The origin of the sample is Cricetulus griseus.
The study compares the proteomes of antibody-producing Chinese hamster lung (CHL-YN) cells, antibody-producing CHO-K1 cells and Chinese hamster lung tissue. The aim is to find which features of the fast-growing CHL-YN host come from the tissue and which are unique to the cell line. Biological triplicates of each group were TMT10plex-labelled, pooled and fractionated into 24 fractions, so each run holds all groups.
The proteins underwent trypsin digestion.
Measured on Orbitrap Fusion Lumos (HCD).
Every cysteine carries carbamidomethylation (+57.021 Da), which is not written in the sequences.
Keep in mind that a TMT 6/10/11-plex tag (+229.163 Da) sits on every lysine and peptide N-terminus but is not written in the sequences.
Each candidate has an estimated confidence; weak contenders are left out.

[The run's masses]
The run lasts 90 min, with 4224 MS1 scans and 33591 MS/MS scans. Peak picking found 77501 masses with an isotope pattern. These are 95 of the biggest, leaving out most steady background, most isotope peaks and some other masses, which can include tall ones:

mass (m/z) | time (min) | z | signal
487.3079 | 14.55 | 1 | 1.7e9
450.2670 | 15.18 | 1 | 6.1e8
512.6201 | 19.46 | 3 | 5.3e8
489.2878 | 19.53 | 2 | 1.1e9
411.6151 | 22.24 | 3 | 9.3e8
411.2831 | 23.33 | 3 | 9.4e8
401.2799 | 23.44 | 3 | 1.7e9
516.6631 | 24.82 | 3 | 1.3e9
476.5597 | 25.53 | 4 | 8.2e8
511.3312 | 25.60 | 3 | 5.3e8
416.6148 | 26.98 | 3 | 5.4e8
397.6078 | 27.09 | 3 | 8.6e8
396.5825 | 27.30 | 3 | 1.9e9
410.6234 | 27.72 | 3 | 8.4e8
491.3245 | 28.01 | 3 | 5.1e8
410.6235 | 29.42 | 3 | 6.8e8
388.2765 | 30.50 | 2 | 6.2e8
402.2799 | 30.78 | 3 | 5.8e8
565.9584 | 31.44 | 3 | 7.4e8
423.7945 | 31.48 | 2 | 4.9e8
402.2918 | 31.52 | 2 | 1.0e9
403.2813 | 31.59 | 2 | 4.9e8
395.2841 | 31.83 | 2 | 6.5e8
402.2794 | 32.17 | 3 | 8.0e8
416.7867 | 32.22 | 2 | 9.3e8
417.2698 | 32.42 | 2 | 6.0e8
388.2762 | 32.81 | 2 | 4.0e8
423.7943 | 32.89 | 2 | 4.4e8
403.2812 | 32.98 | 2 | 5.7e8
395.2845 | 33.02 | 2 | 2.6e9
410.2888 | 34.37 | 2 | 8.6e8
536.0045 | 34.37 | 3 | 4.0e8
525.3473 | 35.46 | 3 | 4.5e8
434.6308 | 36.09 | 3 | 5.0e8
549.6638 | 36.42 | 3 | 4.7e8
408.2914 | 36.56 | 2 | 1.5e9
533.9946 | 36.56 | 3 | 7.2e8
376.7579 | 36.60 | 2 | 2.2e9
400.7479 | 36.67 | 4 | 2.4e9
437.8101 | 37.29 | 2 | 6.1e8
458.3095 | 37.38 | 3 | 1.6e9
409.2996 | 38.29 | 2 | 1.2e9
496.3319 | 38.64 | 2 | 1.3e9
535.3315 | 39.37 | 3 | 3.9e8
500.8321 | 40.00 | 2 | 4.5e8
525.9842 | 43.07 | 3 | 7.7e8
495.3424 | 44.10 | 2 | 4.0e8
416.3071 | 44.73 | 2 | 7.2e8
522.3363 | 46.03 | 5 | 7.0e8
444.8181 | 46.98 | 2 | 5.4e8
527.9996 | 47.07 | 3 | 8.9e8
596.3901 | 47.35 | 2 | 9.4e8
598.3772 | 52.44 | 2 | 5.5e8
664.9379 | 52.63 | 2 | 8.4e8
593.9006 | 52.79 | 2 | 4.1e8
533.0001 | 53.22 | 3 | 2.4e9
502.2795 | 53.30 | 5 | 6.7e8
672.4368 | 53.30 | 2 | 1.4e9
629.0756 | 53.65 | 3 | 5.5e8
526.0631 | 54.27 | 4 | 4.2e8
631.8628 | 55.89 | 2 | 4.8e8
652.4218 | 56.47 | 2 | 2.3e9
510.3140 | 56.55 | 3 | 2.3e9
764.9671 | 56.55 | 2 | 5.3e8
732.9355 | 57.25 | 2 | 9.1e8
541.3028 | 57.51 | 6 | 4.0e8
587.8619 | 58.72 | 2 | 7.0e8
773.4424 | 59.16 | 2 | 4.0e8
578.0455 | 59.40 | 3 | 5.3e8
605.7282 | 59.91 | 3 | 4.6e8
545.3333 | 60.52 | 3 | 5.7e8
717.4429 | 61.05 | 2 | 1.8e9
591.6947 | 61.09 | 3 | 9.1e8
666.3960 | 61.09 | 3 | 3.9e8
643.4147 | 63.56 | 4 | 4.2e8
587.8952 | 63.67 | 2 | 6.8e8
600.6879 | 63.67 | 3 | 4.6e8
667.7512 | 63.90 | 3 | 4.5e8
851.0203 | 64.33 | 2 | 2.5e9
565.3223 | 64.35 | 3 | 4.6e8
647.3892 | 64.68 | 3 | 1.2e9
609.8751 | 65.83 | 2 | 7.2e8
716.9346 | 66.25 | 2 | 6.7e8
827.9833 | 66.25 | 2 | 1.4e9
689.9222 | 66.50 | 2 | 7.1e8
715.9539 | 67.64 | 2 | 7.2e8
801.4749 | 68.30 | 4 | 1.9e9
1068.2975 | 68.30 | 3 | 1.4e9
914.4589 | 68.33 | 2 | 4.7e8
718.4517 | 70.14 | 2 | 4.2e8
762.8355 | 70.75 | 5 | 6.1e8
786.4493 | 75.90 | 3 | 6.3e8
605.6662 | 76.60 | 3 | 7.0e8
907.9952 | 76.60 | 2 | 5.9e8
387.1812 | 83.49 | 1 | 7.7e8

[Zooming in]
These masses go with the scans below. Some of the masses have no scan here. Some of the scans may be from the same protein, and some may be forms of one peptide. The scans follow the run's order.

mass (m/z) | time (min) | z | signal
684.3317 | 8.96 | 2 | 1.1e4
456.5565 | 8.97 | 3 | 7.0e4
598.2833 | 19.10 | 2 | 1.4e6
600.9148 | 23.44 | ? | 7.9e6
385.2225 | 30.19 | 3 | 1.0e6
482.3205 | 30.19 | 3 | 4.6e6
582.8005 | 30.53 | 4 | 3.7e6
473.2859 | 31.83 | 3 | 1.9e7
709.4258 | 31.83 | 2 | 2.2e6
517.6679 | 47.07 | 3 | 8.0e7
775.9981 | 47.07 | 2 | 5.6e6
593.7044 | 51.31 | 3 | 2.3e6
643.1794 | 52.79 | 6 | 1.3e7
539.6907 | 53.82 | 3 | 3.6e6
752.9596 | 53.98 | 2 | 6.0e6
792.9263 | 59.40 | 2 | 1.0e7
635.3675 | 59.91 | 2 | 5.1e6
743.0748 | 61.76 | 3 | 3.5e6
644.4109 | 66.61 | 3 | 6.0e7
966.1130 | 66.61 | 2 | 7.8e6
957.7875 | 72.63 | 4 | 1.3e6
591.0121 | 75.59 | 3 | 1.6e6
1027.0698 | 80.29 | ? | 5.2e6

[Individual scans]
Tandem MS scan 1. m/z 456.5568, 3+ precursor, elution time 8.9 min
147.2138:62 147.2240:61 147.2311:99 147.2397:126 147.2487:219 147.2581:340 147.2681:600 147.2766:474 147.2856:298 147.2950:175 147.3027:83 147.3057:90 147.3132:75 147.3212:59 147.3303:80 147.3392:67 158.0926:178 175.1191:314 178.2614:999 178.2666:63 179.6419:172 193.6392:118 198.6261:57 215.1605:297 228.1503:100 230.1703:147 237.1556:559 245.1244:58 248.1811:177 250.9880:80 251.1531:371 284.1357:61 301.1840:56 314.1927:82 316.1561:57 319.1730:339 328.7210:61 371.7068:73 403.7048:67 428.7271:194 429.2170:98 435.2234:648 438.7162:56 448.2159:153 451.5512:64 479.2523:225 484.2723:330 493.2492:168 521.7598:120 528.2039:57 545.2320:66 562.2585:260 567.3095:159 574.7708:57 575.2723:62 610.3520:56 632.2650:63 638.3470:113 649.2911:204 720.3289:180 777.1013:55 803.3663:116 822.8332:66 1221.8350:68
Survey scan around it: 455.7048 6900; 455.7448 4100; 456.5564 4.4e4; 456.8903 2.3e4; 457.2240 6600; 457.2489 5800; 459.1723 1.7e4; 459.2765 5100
Top candidate: RDM[+15.9949]ASNEGSR [99%]
From: RNA-binding protein 10 (I79_004977, G3H3Y6)
Peaks accounted for: 175.1191 [y(1)], 319.1730 [y(3)], 448.2159 [y(4)], 562.2585 [y(5)], 649.2911 [y(6)], 720.3289 [y(7)], 193.6392 [b(1)++], 251.1531 [b(2)++], 403.7048 [b(5)++], 158.0926 [y(1)-NH3], 245.1244 [y(2)-NH3], 545.2320 [y(5)-NH3], 632.2650 [y(6)-NH3], 803.3663 [y(8)-CH4SO], 484.2723 [b(2)-NH3], 316.1561 [b(3)-NH3++], 435.2234 [parent-CH4SO+++], 230.1703 [cleaved tag]

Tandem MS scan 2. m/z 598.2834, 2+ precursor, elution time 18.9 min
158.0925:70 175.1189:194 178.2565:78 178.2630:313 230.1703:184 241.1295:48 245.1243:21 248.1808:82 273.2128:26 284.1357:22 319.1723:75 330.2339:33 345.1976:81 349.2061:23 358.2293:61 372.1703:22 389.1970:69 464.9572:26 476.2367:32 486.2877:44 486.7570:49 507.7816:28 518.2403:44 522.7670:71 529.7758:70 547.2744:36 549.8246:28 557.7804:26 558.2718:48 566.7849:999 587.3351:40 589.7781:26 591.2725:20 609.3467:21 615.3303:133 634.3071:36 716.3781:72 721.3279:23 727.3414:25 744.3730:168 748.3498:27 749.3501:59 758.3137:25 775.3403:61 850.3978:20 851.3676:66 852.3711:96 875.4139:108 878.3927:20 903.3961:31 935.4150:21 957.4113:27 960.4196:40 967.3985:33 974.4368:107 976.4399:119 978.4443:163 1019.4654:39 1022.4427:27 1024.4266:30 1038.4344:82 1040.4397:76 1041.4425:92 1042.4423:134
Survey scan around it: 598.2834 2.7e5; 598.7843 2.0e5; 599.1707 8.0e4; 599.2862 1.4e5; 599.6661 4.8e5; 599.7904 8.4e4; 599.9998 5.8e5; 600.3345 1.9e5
Top candidate: DMASNEGSR [90%]
From: RNA-binding protein 10 (I79_004977, G3H3Y6)
Peaks accounted for: 175.1189 [y(1)], 319.1723 [y(3)], 851.3676 [y(8)], 345.1976 [b(1)], 476.2367 [b(2)], 547.2744 [b(3)], 634.3071 [b(4)], 748.3498 [b(5)], 158.0925 [y(1)-NH3], 245.1243 [y(2)-NH3], 230.1703 [cleaved tag]
Probably mixed in: QQEEMM[+15.9949]R (2+, m/z 598.78): 486.2877 [b(2)], 615.3303 [b(3)], 744.3730 [b(4)], 875.4139 [b(5)], 1022.4427 [b(6)]

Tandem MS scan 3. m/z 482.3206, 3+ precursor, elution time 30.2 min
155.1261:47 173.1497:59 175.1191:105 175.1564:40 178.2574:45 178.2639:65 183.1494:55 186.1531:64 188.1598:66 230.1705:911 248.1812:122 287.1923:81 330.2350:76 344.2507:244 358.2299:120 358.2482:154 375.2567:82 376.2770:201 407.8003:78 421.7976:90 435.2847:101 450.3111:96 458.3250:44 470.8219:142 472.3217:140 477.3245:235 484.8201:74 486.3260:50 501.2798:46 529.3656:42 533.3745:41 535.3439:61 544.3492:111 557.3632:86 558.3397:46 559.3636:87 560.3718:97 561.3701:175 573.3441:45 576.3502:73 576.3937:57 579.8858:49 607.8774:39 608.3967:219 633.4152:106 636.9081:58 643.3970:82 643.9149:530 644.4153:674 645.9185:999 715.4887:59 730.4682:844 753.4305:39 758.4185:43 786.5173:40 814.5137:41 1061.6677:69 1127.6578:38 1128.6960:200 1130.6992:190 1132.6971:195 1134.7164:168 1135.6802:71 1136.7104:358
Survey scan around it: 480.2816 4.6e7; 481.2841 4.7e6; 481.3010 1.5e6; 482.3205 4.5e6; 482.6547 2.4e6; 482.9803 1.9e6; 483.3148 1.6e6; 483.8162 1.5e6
Top candidate: GAKPGVTK [99%]
From: DNA-directed RNA polymerase subunit beta (Polr2b, A0A061IR03)
Peaks accounted for: 376.2770 [y(1)], 477.3245 [y(2)], 576.3937 [y(3)], 633.4152 [y(4)], 730.4682 [y(5)], 579.8858 [y(7)++], 287.1923 [b(1)], 358.2299 [b(2)], 715.4887 [b(3)], 358.2482 [b(3)++], 435.2847 [b(5)++], 484.8201 [b(6)++], 535.3439 [b(7)++], 559.3636 [y(3)-NH3], 330.2350 [a(2)], 230.1705 [cleaved tag]

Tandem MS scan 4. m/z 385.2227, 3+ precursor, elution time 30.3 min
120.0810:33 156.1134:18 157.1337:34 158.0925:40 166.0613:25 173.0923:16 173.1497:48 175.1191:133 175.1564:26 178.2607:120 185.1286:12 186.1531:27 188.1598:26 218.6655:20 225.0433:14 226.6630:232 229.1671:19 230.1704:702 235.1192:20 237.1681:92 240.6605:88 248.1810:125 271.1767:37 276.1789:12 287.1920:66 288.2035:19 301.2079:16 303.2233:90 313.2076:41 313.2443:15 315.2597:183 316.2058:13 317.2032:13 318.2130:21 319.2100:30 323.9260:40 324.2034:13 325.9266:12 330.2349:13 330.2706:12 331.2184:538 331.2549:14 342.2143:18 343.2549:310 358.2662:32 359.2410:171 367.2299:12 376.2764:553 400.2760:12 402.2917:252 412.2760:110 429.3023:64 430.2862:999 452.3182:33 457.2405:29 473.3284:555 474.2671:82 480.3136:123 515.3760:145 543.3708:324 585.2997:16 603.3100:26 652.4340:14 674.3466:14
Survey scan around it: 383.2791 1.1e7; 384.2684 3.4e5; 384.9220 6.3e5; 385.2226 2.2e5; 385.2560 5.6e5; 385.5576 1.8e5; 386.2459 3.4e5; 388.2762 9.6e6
Top candidate: IHAEN[+0.9840]AIR [99%]
From: Charged multivesicular body protein 1B2 (LOC100755586, A0A8C2LI48)
Peaks accounted for: 175.1191 [y(1)], 288.2035 [y(2)], 359.2410 [y(3)], 474.2671 [y(4)], 603.3100 [y(5)], 674.3466 [y(6)], 343.2549 [b(1)], 480.3136 [b(2)], 240.6605 [b(2)++], 276.1789 [b(3)++], 158.0925 [y(1)-NH3], 271.1767 [y(2)-NH3], 342.2143 [y(3)-NH3], 457.2405 [y(4)-NH3], 585.2997 [y(5)-H2O], 315.2597 [a(1)], 452.3182 [a(2)], 230.1704 [cleaved tag]

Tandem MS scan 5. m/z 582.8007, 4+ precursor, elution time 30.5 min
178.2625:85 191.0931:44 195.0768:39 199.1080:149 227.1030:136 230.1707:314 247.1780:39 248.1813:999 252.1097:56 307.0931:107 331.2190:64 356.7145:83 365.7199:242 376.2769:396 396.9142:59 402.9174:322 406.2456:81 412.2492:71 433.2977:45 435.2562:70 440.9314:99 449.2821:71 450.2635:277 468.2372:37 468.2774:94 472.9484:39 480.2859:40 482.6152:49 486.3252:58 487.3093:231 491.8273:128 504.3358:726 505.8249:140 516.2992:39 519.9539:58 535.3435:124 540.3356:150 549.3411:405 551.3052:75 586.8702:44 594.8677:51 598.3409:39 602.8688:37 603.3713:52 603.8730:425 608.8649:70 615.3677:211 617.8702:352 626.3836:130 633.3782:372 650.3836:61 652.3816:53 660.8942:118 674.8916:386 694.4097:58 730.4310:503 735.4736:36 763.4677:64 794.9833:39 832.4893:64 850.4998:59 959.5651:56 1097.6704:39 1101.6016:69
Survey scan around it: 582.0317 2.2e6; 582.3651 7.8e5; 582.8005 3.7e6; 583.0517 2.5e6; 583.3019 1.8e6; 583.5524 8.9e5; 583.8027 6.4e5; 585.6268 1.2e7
Top candidate: unassigned

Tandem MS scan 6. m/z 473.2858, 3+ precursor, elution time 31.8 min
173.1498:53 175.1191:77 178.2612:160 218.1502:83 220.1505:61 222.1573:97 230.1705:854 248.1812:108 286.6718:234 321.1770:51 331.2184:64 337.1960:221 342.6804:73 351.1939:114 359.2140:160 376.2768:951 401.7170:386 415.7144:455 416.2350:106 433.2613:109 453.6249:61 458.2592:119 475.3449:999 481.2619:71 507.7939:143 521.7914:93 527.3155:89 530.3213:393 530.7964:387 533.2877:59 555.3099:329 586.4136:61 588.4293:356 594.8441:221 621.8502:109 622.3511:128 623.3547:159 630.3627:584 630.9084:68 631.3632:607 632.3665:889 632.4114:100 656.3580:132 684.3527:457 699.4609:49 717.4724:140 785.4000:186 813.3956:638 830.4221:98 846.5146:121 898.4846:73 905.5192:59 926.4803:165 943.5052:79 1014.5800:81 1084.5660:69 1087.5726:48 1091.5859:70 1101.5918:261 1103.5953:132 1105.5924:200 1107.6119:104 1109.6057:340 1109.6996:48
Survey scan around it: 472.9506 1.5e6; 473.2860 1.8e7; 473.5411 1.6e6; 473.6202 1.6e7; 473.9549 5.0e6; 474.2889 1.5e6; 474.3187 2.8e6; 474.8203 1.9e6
Top candidate: EGREEIVK [99%]
From: Acetoacetyl-CoA synthetase (Aacs, A0A8C2MQ59)
Peaks accounted for: 376.2768 [y(1)], 475.3449 [y(2)], 588.4293 [y(3)], 717.4724 [y(4)], 846.5146 [y(5)], 530.3213 [y(7)++], 359.2140 [b(1)], 416.2350 [b(2)], 286.6718 [b(3)++], 351.1939 [b(4)++], 830.4221 [b(5)], 415.7144 [b(5)++], 943.5052 [b(6)], 521.7914 [b(7)++], 699.4609 [y(4)-H2O], 555.3099 [b(3)-NH3], 684.3527 [b(4)-NH3], 342.6804 [b(4)-NH3++], 813.3956 [b(5)-NH3], 926.4803 [b(6)-NH3], 331.2184 [a(1)], 230.1705 [cleaved tag]

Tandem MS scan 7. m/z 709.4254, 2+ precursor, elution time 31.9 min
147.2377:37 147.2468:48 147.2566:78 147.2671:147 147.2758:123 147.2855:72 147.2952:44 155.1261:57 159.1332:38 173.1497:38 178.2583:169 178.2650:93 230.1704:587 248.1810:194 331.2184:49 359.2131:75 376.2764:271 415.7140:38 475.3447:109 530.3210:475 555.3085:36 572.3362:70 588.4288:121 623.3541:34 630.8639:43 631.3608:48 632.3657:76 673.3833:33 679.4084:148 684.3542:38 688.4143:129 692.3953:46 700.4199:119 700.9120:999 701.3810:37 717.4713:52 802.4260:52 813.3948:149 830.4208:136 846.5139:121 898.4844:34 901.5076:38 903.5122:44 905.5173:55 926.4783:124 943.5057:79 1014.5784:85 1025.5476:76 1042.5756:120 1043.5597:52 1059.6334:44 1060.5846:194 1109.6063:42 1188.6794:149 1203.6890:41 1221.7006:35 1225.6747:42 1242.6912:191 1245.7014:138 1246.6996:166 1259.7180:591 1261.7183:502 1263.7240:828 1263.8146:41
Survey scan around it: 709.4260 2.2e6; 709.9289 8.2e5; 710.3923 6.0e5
Same neutral mass as scan 6, in a different charge state and at about the same time. The peaks in common include that scan's b(5)++, b(6), y(1), y(2), y(3), y(4), y(5) and y(7)++.
Top candidate: EGREEIVK [99%]
From: Acetoacetyl-CoA synthetase (Aacs, A0A8C2MQ59)
Peaks accounted for: 376.2764 [y(1)], 475.3447 [y(2)], 588.4288 [y(3)], 717.4713 [y(4)], 846.5139 [y(5)], 1059.6334 [y(7)], 530.3210 [y(7)++], 359.2131 [b(1)], 572.3362 [b(3)], 701.3810 [b(4)], 830.4208 [b(5)], 415.7140 [b(5)++], 943.5057 [b(6)], 1042.5756 [b(7)], 555.3085 [b(3)-NH3], 684.3542 [b(4)-NH3], 813.3948 [b(5)-NH3], 926.4783 [b(6)-NH3], 1025.5476 [b(7)-NH3], 331.2184 [a(1)], 673.3833 [a(4)], 802.4260 [a(5)], 1014.5784 [a(7)], 700.4199 [parent-H2O++], 700.9120 [parent-NH3++], 230.1704 [cleaved tag]

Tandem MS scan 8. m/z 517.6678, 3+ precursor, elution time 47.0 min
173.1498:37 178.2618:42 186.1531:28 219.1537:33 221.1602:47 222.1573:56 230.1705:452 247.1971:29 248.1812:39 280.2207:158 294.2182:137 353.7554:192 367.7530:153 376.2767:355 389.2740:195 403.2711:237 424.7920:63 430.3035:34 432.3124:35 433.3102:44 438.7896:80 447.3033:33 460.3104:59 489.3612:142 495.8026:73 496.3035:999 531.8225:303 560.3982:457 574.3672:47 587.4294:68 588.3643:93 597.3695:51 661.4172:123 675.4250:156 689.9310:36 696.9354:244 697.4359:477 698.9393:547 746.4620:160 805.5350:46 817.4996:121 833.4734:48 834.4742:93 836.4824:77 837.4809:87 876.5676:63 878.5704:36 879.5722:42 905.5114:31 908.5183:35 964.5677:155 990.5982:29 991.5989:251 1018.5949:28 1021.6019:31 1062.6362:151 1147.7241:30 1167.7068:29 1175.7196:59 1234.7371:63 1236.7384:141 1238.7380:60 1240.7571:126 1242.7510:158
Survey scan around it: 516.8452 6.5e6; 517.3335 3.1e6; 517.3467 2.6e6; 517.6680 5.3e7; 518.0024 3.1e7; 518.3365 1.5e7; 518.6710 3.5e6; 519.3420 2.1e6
Top candidate: KFAADAIK [99%]
From: Transaldolase (TALDO1, Q8VI73)
Peaks accounted for: 376.2767 [y(1)], 489.3612 [y(2)], 560.3982 [y(3)], 675.4250 [y(4)], 746.4620 [y(5)], 817.4996 [y(6)], 964.5677 [y(7)], 587.4294 [b(1)], 294.2182 [b(1)++], 367.7530 [b(2)++], 805.5350 [b(3)], 403.2711 [b(3)++], 876.5676 [b(4)], 438.7896 [b(4)++], 991.5989 [b(5)], 496.3035 [b(5)++], 1062.6362 [b(6)], 531.8225 [b(6)++], 1175.7196 [b(7)], 588.3643 [b(7)++], 1147.7241 [a(7)], 230.1705 [cleaved tag]

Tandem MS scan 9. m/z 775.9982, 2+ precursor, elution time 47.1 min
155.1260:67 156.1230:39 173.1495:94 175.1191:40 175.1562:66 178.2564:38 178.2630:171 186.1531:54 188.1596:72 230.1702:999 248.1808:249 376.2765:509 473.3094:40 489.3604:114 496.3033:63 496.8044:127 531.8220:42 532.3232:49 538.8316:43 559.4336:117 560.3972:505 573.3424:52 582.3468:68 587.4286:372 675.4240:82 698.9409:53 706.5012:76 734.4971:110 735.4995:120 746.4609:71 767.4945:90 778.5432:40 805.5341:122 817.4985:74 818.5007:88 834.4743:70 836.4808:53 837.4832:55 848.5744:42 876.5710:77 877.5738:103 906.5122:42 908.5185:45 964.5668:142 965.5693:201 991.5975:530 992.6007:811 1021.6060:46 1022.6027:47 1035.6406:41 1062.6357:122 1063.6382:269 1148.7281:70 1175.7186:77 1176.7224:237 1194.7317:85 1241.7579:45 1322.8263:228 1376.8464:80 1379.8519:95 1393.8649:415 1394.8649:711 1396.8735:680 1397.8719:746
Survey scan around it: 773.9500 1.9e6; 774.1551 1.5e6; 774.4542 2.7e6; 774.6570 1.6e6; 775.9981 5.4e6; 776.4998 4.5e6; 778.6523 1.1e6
The same neutral mass as scan 8, at another charge and at about the same time. The peaks in common include scan 8's b(7), y(1), y(2), y(3), y(4), y(5), y(6) and y(7).
Top candidate: KFAADAIK [99%]
From: Transaldolase (TALDO1, Q8VI73)
Peaks accounted for: 376.2765 [y(1)], 489.3604 [y(2)], 560.3972 [y(3)], 675.4240 [y(4)], 746.4609 [y(5)], 817.4985 [y(6)], 964.5668 [y(7)], 587.4286 [b(1)], 734.4971 [b(2)], 805.5341 [b(3)], 876.5710 [b(4)], 991.5975 [b(5)], 496.3033 [b(5)++], 1062.6357 [b(6)], 531.8220 [b(6)++], 1175.7186 [b(7)], 559.4336 [a(1)], 706.5012 [a(2)], 848.5744 [a(4)], 230.1702 [cleaved tag], 532.3232 [b(6)++ isotope]

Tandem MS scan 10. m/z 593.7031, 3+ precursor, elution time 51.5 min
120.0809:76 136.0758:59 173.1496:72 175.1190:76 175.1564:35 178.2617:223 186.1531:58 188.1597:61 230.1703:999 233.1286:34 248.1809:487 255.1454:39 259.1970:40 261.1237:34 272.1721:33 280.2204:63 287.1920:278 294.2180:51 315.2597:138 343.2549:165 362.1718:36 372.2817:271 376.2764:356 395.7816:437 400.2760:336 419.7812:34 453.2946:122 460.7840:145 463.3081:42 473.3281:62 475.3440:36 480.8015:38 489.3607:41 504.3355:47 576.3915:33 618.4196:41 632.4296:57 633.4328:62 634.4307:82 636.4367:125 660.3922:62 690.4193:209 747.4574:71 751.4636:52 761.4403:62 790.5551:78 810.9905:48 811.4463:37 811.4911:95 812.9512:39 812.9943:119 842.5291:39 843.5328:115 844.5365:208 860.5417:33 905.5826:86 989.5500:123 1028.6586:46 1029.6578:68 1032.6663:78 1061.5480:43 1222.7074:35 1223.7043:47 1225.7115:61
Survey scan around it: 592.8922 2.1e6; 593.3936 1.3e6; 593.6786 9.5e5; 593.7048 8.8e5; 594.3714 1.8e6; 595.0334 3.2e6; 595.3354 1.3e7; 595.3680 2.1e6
Top candidate: GIPYTLN[+0.9840]GKK [99%]
From: Acetoacetyl-CoA synthetase (Aacs, A0A8C2MQ59)
Peaks accounted for: 376.2764 [y(1)], 790.5551 [y(3)], 395.7816 [y(3)++], 905.5826 [y(4)], 453.2946 [y(4)++], 690.4193 [y(8)++], 287.1920 [b(1)], 400.2760 [b(2)], 660.3922 [b(4)], 761.4403 [b(5)], 989.5500 [b(7)], 259.1970 [a(1)], 372.2817 [a(2)], 362.1718 [int. PYT], 136.0758 [imm Y], 230.1703 [cleaved tag]

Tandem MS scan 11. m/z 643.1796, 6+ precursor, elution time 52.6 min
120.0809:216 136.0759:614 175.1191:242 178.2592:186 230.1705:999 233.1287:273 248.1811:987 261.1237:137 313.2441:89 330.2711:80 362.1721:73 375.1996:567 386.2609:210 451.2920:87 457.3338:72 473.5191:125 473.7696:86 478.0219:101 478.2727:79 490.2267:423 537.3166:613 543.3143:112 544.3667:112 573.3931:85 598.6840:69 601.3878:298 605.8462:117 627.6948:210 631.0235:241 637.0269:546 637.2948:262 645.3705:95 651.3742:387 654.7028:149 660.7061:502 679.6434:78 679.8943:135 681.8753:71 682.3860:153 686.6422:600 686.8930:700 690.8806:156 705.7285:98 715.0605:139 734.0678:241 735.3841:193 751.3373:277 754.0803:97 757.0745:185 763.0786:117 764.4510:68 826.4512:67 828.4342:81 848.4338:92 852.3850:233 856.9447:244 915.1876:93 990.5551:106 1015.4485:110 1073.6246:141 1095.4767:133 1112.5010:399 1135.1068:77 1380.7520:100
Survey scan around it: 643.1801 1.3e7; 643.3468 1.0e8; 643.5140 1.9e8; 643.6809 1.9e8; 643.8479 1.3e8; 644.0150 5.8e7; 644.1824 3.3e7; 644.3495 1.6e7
Top candidate: not identified

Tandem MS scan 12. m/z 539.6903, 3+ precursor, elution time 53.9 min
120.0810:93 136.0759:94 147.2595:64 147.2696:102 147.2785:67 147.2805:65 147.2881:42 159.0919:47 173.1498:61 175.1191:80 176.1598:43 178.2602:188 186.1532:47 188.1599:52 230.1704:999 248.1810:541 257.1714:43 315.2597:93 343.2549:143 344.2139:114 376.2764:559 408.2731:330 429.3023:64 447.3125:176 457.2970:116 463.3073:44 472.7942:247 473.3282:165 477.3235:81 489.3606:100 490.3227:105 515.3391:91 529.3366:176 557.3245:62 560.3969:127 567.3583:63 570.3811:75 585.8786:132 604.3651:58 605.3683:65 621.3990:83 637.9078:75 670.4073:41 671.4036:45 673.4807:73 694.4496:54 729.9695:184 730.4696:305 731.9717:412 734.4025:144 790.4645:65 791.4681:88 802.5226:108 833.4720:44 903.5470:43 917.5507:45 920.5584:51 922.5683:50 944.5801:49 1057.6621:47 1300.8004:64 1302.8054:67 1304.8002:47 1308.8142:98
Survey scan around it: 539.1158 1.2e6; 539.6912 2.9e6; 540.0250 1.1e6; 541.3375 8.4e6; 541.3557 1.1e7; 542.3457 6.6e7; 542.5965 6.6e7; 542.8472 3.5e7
Top candidate: LKDELIAK [99%]
From: N(6)-adenosine-methyltransferase non-catalytic subunit METTL14 (Mettl14, A0A9J7JD66)
Peaks accounted for: 376.2764 [y(1)], 447.3125 [y(2)], 560.3969 [y(3)], 673.4807 [y(4)], 802.5226 [y(5)], 917.5507 [y(6)], 637.9078 [y(7)++], 343.2549 [b(1)], 408.2731 [b(3)++], 944.5801 [b(4)], 472.7942 [b(4)++], 1057.6621 [b(5)], 529.3366 [b(5)++], 585.8786 [b(6)++], 621.3990 [b(7)++], 429.3023 [y(2)-H2O], 315.2597 [a(1)], 230.1704 [cleaved tag]

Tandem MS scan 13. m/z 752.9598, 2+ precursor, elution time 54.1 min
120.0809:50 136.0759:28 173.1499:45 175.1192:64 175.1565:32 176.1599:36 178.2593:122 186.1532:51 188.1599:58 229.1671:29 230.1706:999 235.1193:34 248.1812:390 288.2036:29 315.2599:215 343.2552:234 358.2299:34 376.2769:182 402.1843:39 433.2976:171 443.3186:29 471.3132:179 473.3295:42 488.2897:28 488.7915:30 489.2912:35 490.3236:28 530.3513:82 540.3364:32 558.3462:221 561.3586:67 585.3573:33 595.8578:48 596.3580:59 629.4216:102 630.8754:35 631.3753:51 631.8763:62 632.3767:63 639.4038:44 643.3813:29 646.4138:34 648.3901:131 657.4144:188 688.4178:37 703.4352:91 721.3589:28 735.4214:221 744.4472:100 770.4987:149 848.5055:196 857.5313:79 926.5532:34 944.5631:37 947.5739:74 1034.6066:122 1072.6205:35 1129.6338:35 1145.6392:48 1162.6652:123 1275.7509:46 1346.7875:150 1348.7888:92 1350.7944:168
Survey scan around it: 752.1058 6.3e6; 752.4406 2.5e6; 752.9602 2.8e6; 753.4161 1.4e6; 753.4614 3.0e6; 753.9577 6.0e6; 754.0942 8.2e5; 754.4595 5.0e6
Top candidate: IQSVLSSQGK [99%]
From: GM2 ganglioside activator protein (Gm2a, A0A8C2QGW8)
Peaks accounted for: 376.2769 [y(1)], 433.2976 [y(2)], 561.3586 [y(3)], 648.3901 [y(4)], 735.4214 [y(5)], 848.5055 [y(6)], 947.5739 [y(7)], 1034.6066 [y(8)], 1162.6652 [y(9)], 343.2552 [b(1)], 471.3132 [b(2)], 558.3462 [b(3)], 657.4144 [b(4)], 770.4987 [b(5)], 857.5313 [b(6)], 944.5631 [b(7)], 1072.6205 [b(8)], 1129.6338 [b(9)], 1145.6392 [y(9)-NH3], 540.3364 [b(3)-H2O], 639.4038 [b(4)-H2O], 926.5532 [b(7)-H2O], 315.2599 [a(1)], 443.3186 [a(2)], 530.3513 [a(3)], 629.4216 [a(4)], 744.4472 [parent-NH3++], 230.1706 [cleaved tag]

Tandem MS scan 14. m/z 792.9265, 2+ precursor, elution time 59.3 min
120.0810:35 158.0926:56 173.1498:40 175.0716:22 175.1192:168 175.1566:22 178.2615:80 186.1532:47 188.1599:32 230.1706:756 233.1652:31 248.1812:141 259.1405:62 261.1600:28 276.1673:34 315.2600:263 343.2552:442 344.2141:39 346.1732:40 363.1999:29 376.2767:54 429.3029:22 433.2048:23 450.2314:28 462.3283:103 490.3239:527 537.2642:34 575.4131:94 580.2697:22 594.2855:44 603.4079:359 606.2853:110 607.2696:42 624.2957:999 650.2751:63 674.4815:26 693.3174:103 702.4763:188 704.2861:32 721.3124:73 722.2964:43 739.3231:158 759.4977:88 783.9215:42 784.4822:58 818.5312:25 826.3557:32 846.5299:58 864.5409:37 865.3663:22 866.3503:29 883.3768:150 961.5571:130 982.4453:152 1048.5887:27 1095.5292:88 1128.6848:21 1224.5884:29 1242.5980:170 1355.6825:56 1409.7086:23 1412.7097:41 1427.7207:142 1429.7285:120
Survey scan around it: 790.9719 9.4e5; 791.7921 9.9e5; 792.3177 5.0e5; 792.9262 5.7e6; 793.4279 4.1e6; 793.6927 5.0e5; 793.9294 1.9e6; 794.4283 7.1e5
Top candidate: LFIVGSN[+0.9840]SSSSTR [99%]
From: Glutamate--cysteine ligase regulatory subunit (Gclm, A0A8C2LMV7)
Peaks accounted for: 175.1192 [y(1)], 276.1673 [y(2)], 363.1999 [y(3)], 450.2314 [y(4)], 537.2642 [y(5)], 624.2957 [y(6)], 739.3231 [y(7)], 826.3557 [y(8)], 883.3768 [y(9)], 982.4453 [y(10)], 1095.5292 [y(11)], 1242.5980 [y(12)], 343.2552 [b(1)], 490.3239 [b(2)], 603.4079 [b(3)], 702.4763 [b(4)], 759.4977 [b(5)], 846.5299 [b(6)], 961.5571 [b(7)], 1048.5887 [b(8)], 158.0926 [y(1)-NH3], 259.1405 [y(2)-NH3], 346.1732 [y(3)-NH3], 433.2048 [y(4)-NH3], 606.2853 [y(6)-H2O], 607.2696 [y(6)-NH3], 721.3124 [y(7)-H2O], 722.2964 [y(7)-NH3], 865.3663 [y(9)-H2O], 866.3503 [y(9)-NH3], 1224.5884 [y(12)-H2O], 315.2600 [a(1)], 462.3283 [a(2)], 575.4131 [a(3)], 674.4815 [a(4)], 818.5312 [a(6)], 783.9215 [parent-H2O++], 175.0716 [int. SS], 233.1652 [int. FI-CO], 261.1600 [int. FI], 120.0810 [imm F], 230.1706 [cleaved tag]

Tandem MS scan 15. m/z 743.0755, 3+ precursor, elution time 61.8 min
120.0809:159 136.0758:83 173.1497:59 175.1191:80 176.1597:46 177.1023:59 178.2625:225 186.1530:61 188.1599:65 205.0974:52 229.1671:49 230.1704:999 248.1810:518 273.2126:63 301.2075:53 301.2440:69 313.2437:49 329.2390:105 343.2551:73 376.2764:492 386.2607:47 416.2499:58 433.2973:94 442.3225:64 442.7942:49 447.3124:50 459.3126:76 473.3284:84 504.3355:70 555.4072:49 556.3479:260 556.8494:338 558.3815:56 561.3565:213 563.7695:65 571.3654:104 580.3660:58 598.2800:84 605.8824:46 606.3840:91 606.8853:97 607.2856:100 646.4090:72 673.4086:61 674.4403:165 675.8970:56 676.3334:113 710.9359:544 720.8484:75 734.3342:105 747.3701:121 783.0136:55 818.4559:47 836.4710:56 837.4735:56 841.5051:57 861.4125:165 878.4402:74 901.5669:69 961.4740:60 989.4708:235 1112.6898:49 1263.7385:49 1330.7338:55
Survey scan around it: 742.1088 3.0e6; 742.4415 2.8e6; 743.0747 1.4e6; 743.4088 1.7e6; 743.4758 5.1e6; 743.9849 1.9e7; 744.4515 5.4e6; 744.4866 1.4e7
Top candidate: WMEANQHSLNILGQK [99%]
From: RNA-binding protein 10 (I79_004977, G3H3Y6)
Peaks accounted for: 376.2764 [y(1)], 504.3355 [y(2)], 561.3565 [y(3)], 674.4403 [y(4)], 901.5669 [y(6)], 416.2499 [b(1)], 676.3334 [b(3)], 747.3701 [b(4)], 861.4125 [b(5)], 989.4708 [b(6)], 563.7695 [b(7)++], 607.2856 [b(8)++], 720.8484 [b(10)++], 598.2800 [b(8)-H2O++], 961.4740 [a(6)], 230.1704 [cleaved tag]

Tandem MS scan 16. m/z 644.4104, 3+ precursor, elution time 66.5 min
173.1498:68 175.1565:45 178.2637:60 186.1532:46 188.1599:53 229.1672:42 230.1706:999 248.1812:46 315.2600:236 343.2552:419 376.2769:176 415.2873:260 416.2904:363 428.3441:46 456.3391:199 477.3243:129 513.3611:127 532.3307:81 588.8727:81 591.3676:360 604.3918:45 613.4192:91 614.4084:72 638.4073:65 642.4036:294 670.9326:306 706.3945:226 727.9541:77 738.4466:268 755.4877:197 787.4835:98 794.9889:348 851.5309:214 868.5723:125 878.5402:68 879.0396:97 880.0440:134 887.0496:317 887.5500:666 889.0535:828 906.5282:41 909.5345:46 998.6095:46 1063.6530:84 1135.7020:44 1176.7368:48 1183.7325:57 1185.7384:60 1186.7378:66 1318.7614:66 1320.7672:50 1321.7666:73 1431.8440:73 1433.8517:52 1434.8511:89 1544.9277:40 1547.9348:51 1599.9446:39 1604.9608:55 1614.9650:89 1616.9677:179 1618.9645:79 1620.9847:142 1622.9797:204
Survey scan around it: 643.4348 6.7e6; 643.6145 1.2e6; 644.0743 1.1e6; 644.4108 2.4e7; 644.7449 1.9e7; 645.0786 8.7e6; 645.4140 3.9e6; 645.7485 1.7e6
Top candidate: LLGELLKDNTK [99%]
From: Transaldolase (TALDO1, Q8VI73)
Peaks accounted for: 376.2769 [y(1)], 477.3243 [y(2)], 591.3676 [y(3)], 706.3945 [y(4)], 1063.6530 [y(5)], 532.3307 [y(5)++], 1176.7368 [y(6)], 588.8727 [y(6)++], 738.4466 [y(9)++], 794.9889 [y(10)++], 343.2552 [b(1)], 456.3391 [b(2)], 513.3611 [b(3)], 642.4036 [b(4)], 755.4877 [b(5)], 868.5723 [b(6)], 613.4192 [b(7)++], 670.9326 [b(8)++], 727.9541 [b(9)++], 315.2600 [a(1)], 428.3441 [a(2)], 614.4084 [a(4)], 638.4073 [parent-H2O+++], 230.1706 [cleaved tag]

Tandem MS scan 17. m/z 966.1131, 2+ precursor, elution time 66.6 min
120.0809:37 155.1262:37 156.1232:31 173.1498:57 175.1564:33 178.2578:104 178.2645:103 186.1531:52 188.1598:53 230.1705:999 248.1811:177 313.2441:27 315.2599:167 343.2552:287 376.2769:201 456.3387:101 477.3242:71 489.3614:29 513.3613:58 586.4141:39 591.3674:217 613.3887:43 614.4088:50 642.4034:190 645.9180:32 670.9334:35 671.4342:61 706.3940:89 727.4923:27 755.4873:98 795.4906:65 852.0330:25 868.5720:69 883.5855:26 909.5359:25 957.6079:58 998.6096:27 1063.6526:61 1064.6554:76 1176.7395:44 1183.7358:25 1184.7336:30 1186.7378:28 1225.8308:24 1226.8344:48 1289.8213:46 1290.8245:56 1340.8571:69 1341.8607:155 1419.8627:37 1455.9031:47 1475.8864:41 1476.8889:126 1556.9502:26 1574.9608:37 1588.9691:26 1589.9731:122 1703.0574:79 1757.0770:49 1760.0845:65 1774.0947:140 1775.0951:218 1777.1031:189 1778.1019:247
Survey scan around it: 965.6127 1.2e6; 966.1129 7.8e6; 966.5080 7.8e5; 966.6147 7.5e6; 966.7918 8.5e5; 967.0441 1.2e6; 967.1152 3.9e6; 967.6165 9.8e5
Same neutral mass as scan 16, in a different charge state and at about the same time. Recurring here: that scan's b(6), b(8)++, y(1), y(2), y(3), y(4), y(5) and y(6).
Top candidate: LLGELLKDNTK [99%]
From: Transaldolase (TALDO1, Q8VI73)
Peaks accounted for: 376.2769 [y(1)], 477.3242 [y(2)], 591.3674 [y(3)], 706.3940 [y(4)], 1063.6526 [y(5)], 1176.7395 [y(6)], 1289.8213 [y(7)], 1475.8864 [y(9)], 1588.9691 [y(10)], 343.2552 [b(1)], 456.3387 [b(2)], 513.3613 [b(3)], 642.4034 [b(4)], 755.4873 [b(5)], 868.5720 [b(6)], 1225.8308 [b(7)], 1340.8571 [b(8)], 670.9334 [b(8)++], 315.2599 [a(1)], 614.4088 [a(4)], 727.4923 [a(5)], 957.6079 [parent-NH3++], 230.1705 [cleaved tag], 1064.6554 [y(5) isotope], 1290.8245 [y(7) isotope]

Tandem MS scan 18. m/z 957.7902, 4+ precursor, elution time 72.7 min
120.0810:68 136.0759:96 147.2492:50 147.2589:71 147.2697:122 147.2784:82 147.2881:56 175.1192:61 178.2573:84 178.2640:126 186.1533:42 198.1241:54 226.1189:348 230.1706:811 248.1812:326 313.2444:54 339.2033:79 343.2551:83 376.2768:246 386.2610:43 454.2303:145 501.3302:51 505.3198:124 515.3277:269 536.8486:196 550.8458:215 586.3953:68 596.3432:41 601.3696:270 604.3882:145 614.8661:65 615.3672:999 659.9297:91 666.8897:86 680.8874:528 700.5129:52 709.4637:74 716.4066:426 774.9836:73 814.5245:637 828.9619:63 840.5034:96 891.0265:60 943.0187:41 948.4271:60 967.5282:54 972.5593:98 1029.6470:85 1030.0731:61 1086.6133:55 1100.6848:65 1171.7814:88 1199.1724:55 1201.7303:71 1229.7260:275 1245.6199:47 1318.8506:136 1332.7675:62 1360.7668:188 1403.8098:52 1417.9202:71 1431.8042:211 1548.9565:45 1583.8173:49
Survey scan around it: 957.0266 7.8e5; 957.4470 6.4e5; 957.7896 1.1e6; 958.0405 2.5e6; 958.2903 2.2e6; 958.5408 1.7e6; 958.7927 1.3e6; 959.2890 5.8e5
Top candidate: LKGGTNAEMAPQIDYTMMVFKPIVEK [99%]
From: RNA 3'-terminal phosphate cyclase (LOC100760159, A0A9J7F9S2)
Peaks accounted for: 376.2768 [y(1)], 505.3198 [y(2)], 604.3882 [y(3)], 814.5245 [y(5)], 1171.7814 [y(6)], 586.3953 [y(6)++], 1318.8506 [y(7)], 659.9297 [y(7)++], 1417.9202 [y(8)], 709.4637 [y(8)++], 1548.9565 [y(9)], 774.9836 [y(9)++], 840.5034 [y(10)++], 891.0265 [y(11)++], 972.5593 [y(12)++], 1030.0731 [y(13)++], 1086.6133 [y(14)++], 1199.1724 [y(16)++], 343.2551 [b(1)], 700.5129 [b(2)], 1029.6470 [b(6)], 515.3277 [b(6)++], 1100.6848 [b(7)], 550.8458 [b(7)++], 1229.7260 [b(8)], 615.3672 [b(8)++], 1360.7668 [b(9)], 680.8874 [b(9)++], 1431.8042 [b(10)], 716.4066 [b(10)++], 828.9619 [b(12)++], 943.0187 [b(14)++], 1201.7303 [a(8)], 1332.7675 [a(9)], 1403.8098 [a(10)], 198.1241 [int. PQ-CO], 226.1189 [int. PQ], 339.2033 [int. PQI], 454.2303 [int. PQID], 120.0810 [imm F], 136.0759 [imm Y], 230.1706 [cleaved tag]

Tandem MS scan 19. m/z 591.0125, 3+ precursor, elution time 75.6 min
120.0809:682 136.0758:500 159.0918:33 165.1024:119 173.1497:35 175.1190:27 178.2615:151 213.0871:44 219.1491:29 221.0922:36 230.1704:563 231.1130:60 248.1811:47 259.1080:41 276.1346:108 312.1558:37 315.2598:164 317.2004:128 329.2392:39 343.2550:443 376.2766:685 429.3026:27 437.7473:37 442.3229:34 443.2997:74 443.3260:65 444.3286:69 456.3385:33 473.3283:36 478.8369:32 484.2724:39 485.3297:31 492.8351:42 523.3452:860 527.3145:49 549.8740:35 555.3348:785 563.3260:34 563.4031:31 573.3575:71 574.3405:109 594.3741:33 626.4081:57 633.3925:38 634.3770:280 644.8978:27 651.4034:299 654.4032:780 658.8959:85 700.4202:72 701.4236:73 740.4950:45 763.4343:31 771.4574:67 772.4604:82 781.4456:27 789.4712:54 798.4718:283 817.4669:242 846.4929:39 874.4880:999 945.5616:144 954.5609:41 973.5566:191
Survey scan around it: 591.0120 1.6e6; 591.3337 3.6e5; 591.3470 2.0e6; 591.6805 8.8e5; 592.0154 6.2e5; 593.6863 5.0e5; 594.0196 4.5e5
Top candidate: LPDVYGVFQFK [99%]
From: Dolichyl-diphosphooligosaccharide--protein glycosyltransferase 48 kDa subunit (Ddost, G3H9T1)
Peaks accounted for: 376.2766 [y(1)], 523.3452 [y(2)], 651.4034 [y(3)], 798.4718 [y(4)], 954.5609 [y(6)], 343.2550 [b(1)], 555.3348 [b(3)], 654.4032 [b(4)], 817.4669 [b(5)], 874.4880 [b(6)], 973.5566 [b(7)], 633.3925 [y(3)-H2O], 634.3770 [y(3)-NH3], 781.4456 [y(4)-NH3], 315.2598 [a(1)], 626.4081 [a(4)], 789.4712 [a(5)], 846.4929 [a(6)], 945.5616 [a(7)], 213.0871 [int. PD], 221.0922 [int. YG], 276.1346 [int. FQ], 312.1558 [int. PDV], 120.0809 [imm F], 136.0758 [imm Y], 230.1704 [cleaved tag]

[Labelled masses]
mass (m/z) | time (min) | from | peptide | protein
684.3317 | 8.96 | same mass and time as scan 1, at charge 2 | RDM[+15.9949]ASNEGSR | RNA-binding protein 10 (G3H3Y6)
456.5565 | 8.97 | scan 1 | RDM[+15.9949]ASNEGSR | RNA-binding protein 10 (G3H3Y6)
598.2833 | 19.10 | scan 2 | DMASNEGSR | RNA-binding protein 10 (G3H3Y6)
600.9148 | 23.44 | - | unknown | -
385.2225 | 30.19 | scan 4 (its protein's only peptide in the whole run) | IHAEN[+0.9840]AIR | Charged multivesicular body protein 1B2 (A0A8C2LI48) (rests on one peptide)
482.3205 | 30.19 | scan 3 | GAKPGVTK | Polr2b
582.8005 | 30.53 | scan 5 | unknown | -
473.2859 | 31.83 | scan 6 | EGREEIVK | Aacs
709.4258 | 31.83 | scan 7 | EGREEIVK | Aacs
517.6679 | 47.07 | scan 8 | KFAADAIK | TALDO1
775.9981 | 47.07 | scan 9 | KFAADAIK | TALDO1
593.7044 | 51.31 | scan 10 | GIPYTLN[+0.9840]GKK | Aacs
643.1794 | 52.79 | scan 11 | unknown | -
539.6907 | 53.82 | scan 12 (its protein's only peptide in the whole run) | LKDELIAK | Mettl14 (rests on one peptide)
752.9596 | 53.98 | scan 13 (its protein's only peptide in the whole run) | IQSVLSSQGK | Gm2a (rests on one peptide)
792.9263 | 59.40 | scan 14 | LFIVGSN[+0.9840]SSSSTR | Gclm
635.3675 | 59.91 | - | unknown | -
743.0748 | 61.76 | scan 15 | WMEANQHSLNILGQK | RNA-binding protein 10 (G3H3Y6)
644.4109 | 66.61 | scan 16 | LLGELLKDNTK | TALDO1
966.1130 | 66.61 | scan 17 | LLGELLKDNTK | TALDO1
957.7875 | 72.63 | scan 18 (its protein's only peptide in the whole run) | LKGGTNAEMAPQIDYTMMVFKPIVEK | RNA 3'-terminal phosphate cyclase (A0A9J7F9S2) (rests on one peptide)
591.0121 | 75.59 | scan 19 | LPDVYGVFQFK | Ddost
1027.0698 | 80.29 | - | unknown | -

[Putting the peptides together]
- Scans 1, 2 and 15: 3 peptides of RNA-binding protein 10 (I79_004977, G3H3Y6). These scans cover residues 258-272 and 458-467 of its 1001 residues.
- Scans 6, 7 and 10: 2 peptides of Acetoacetyl-CoA synthetase (Aacs, A0A8C2MQ59). These scans cover residues 121-128 and 625-634 of its 672 residues.
- Scans 8, 9, 16 and 17: 2 peptides of Transaldolase (TALDO1, Q8VI73). These scans cover residues 259-269 and 314-321 of its 337 residues.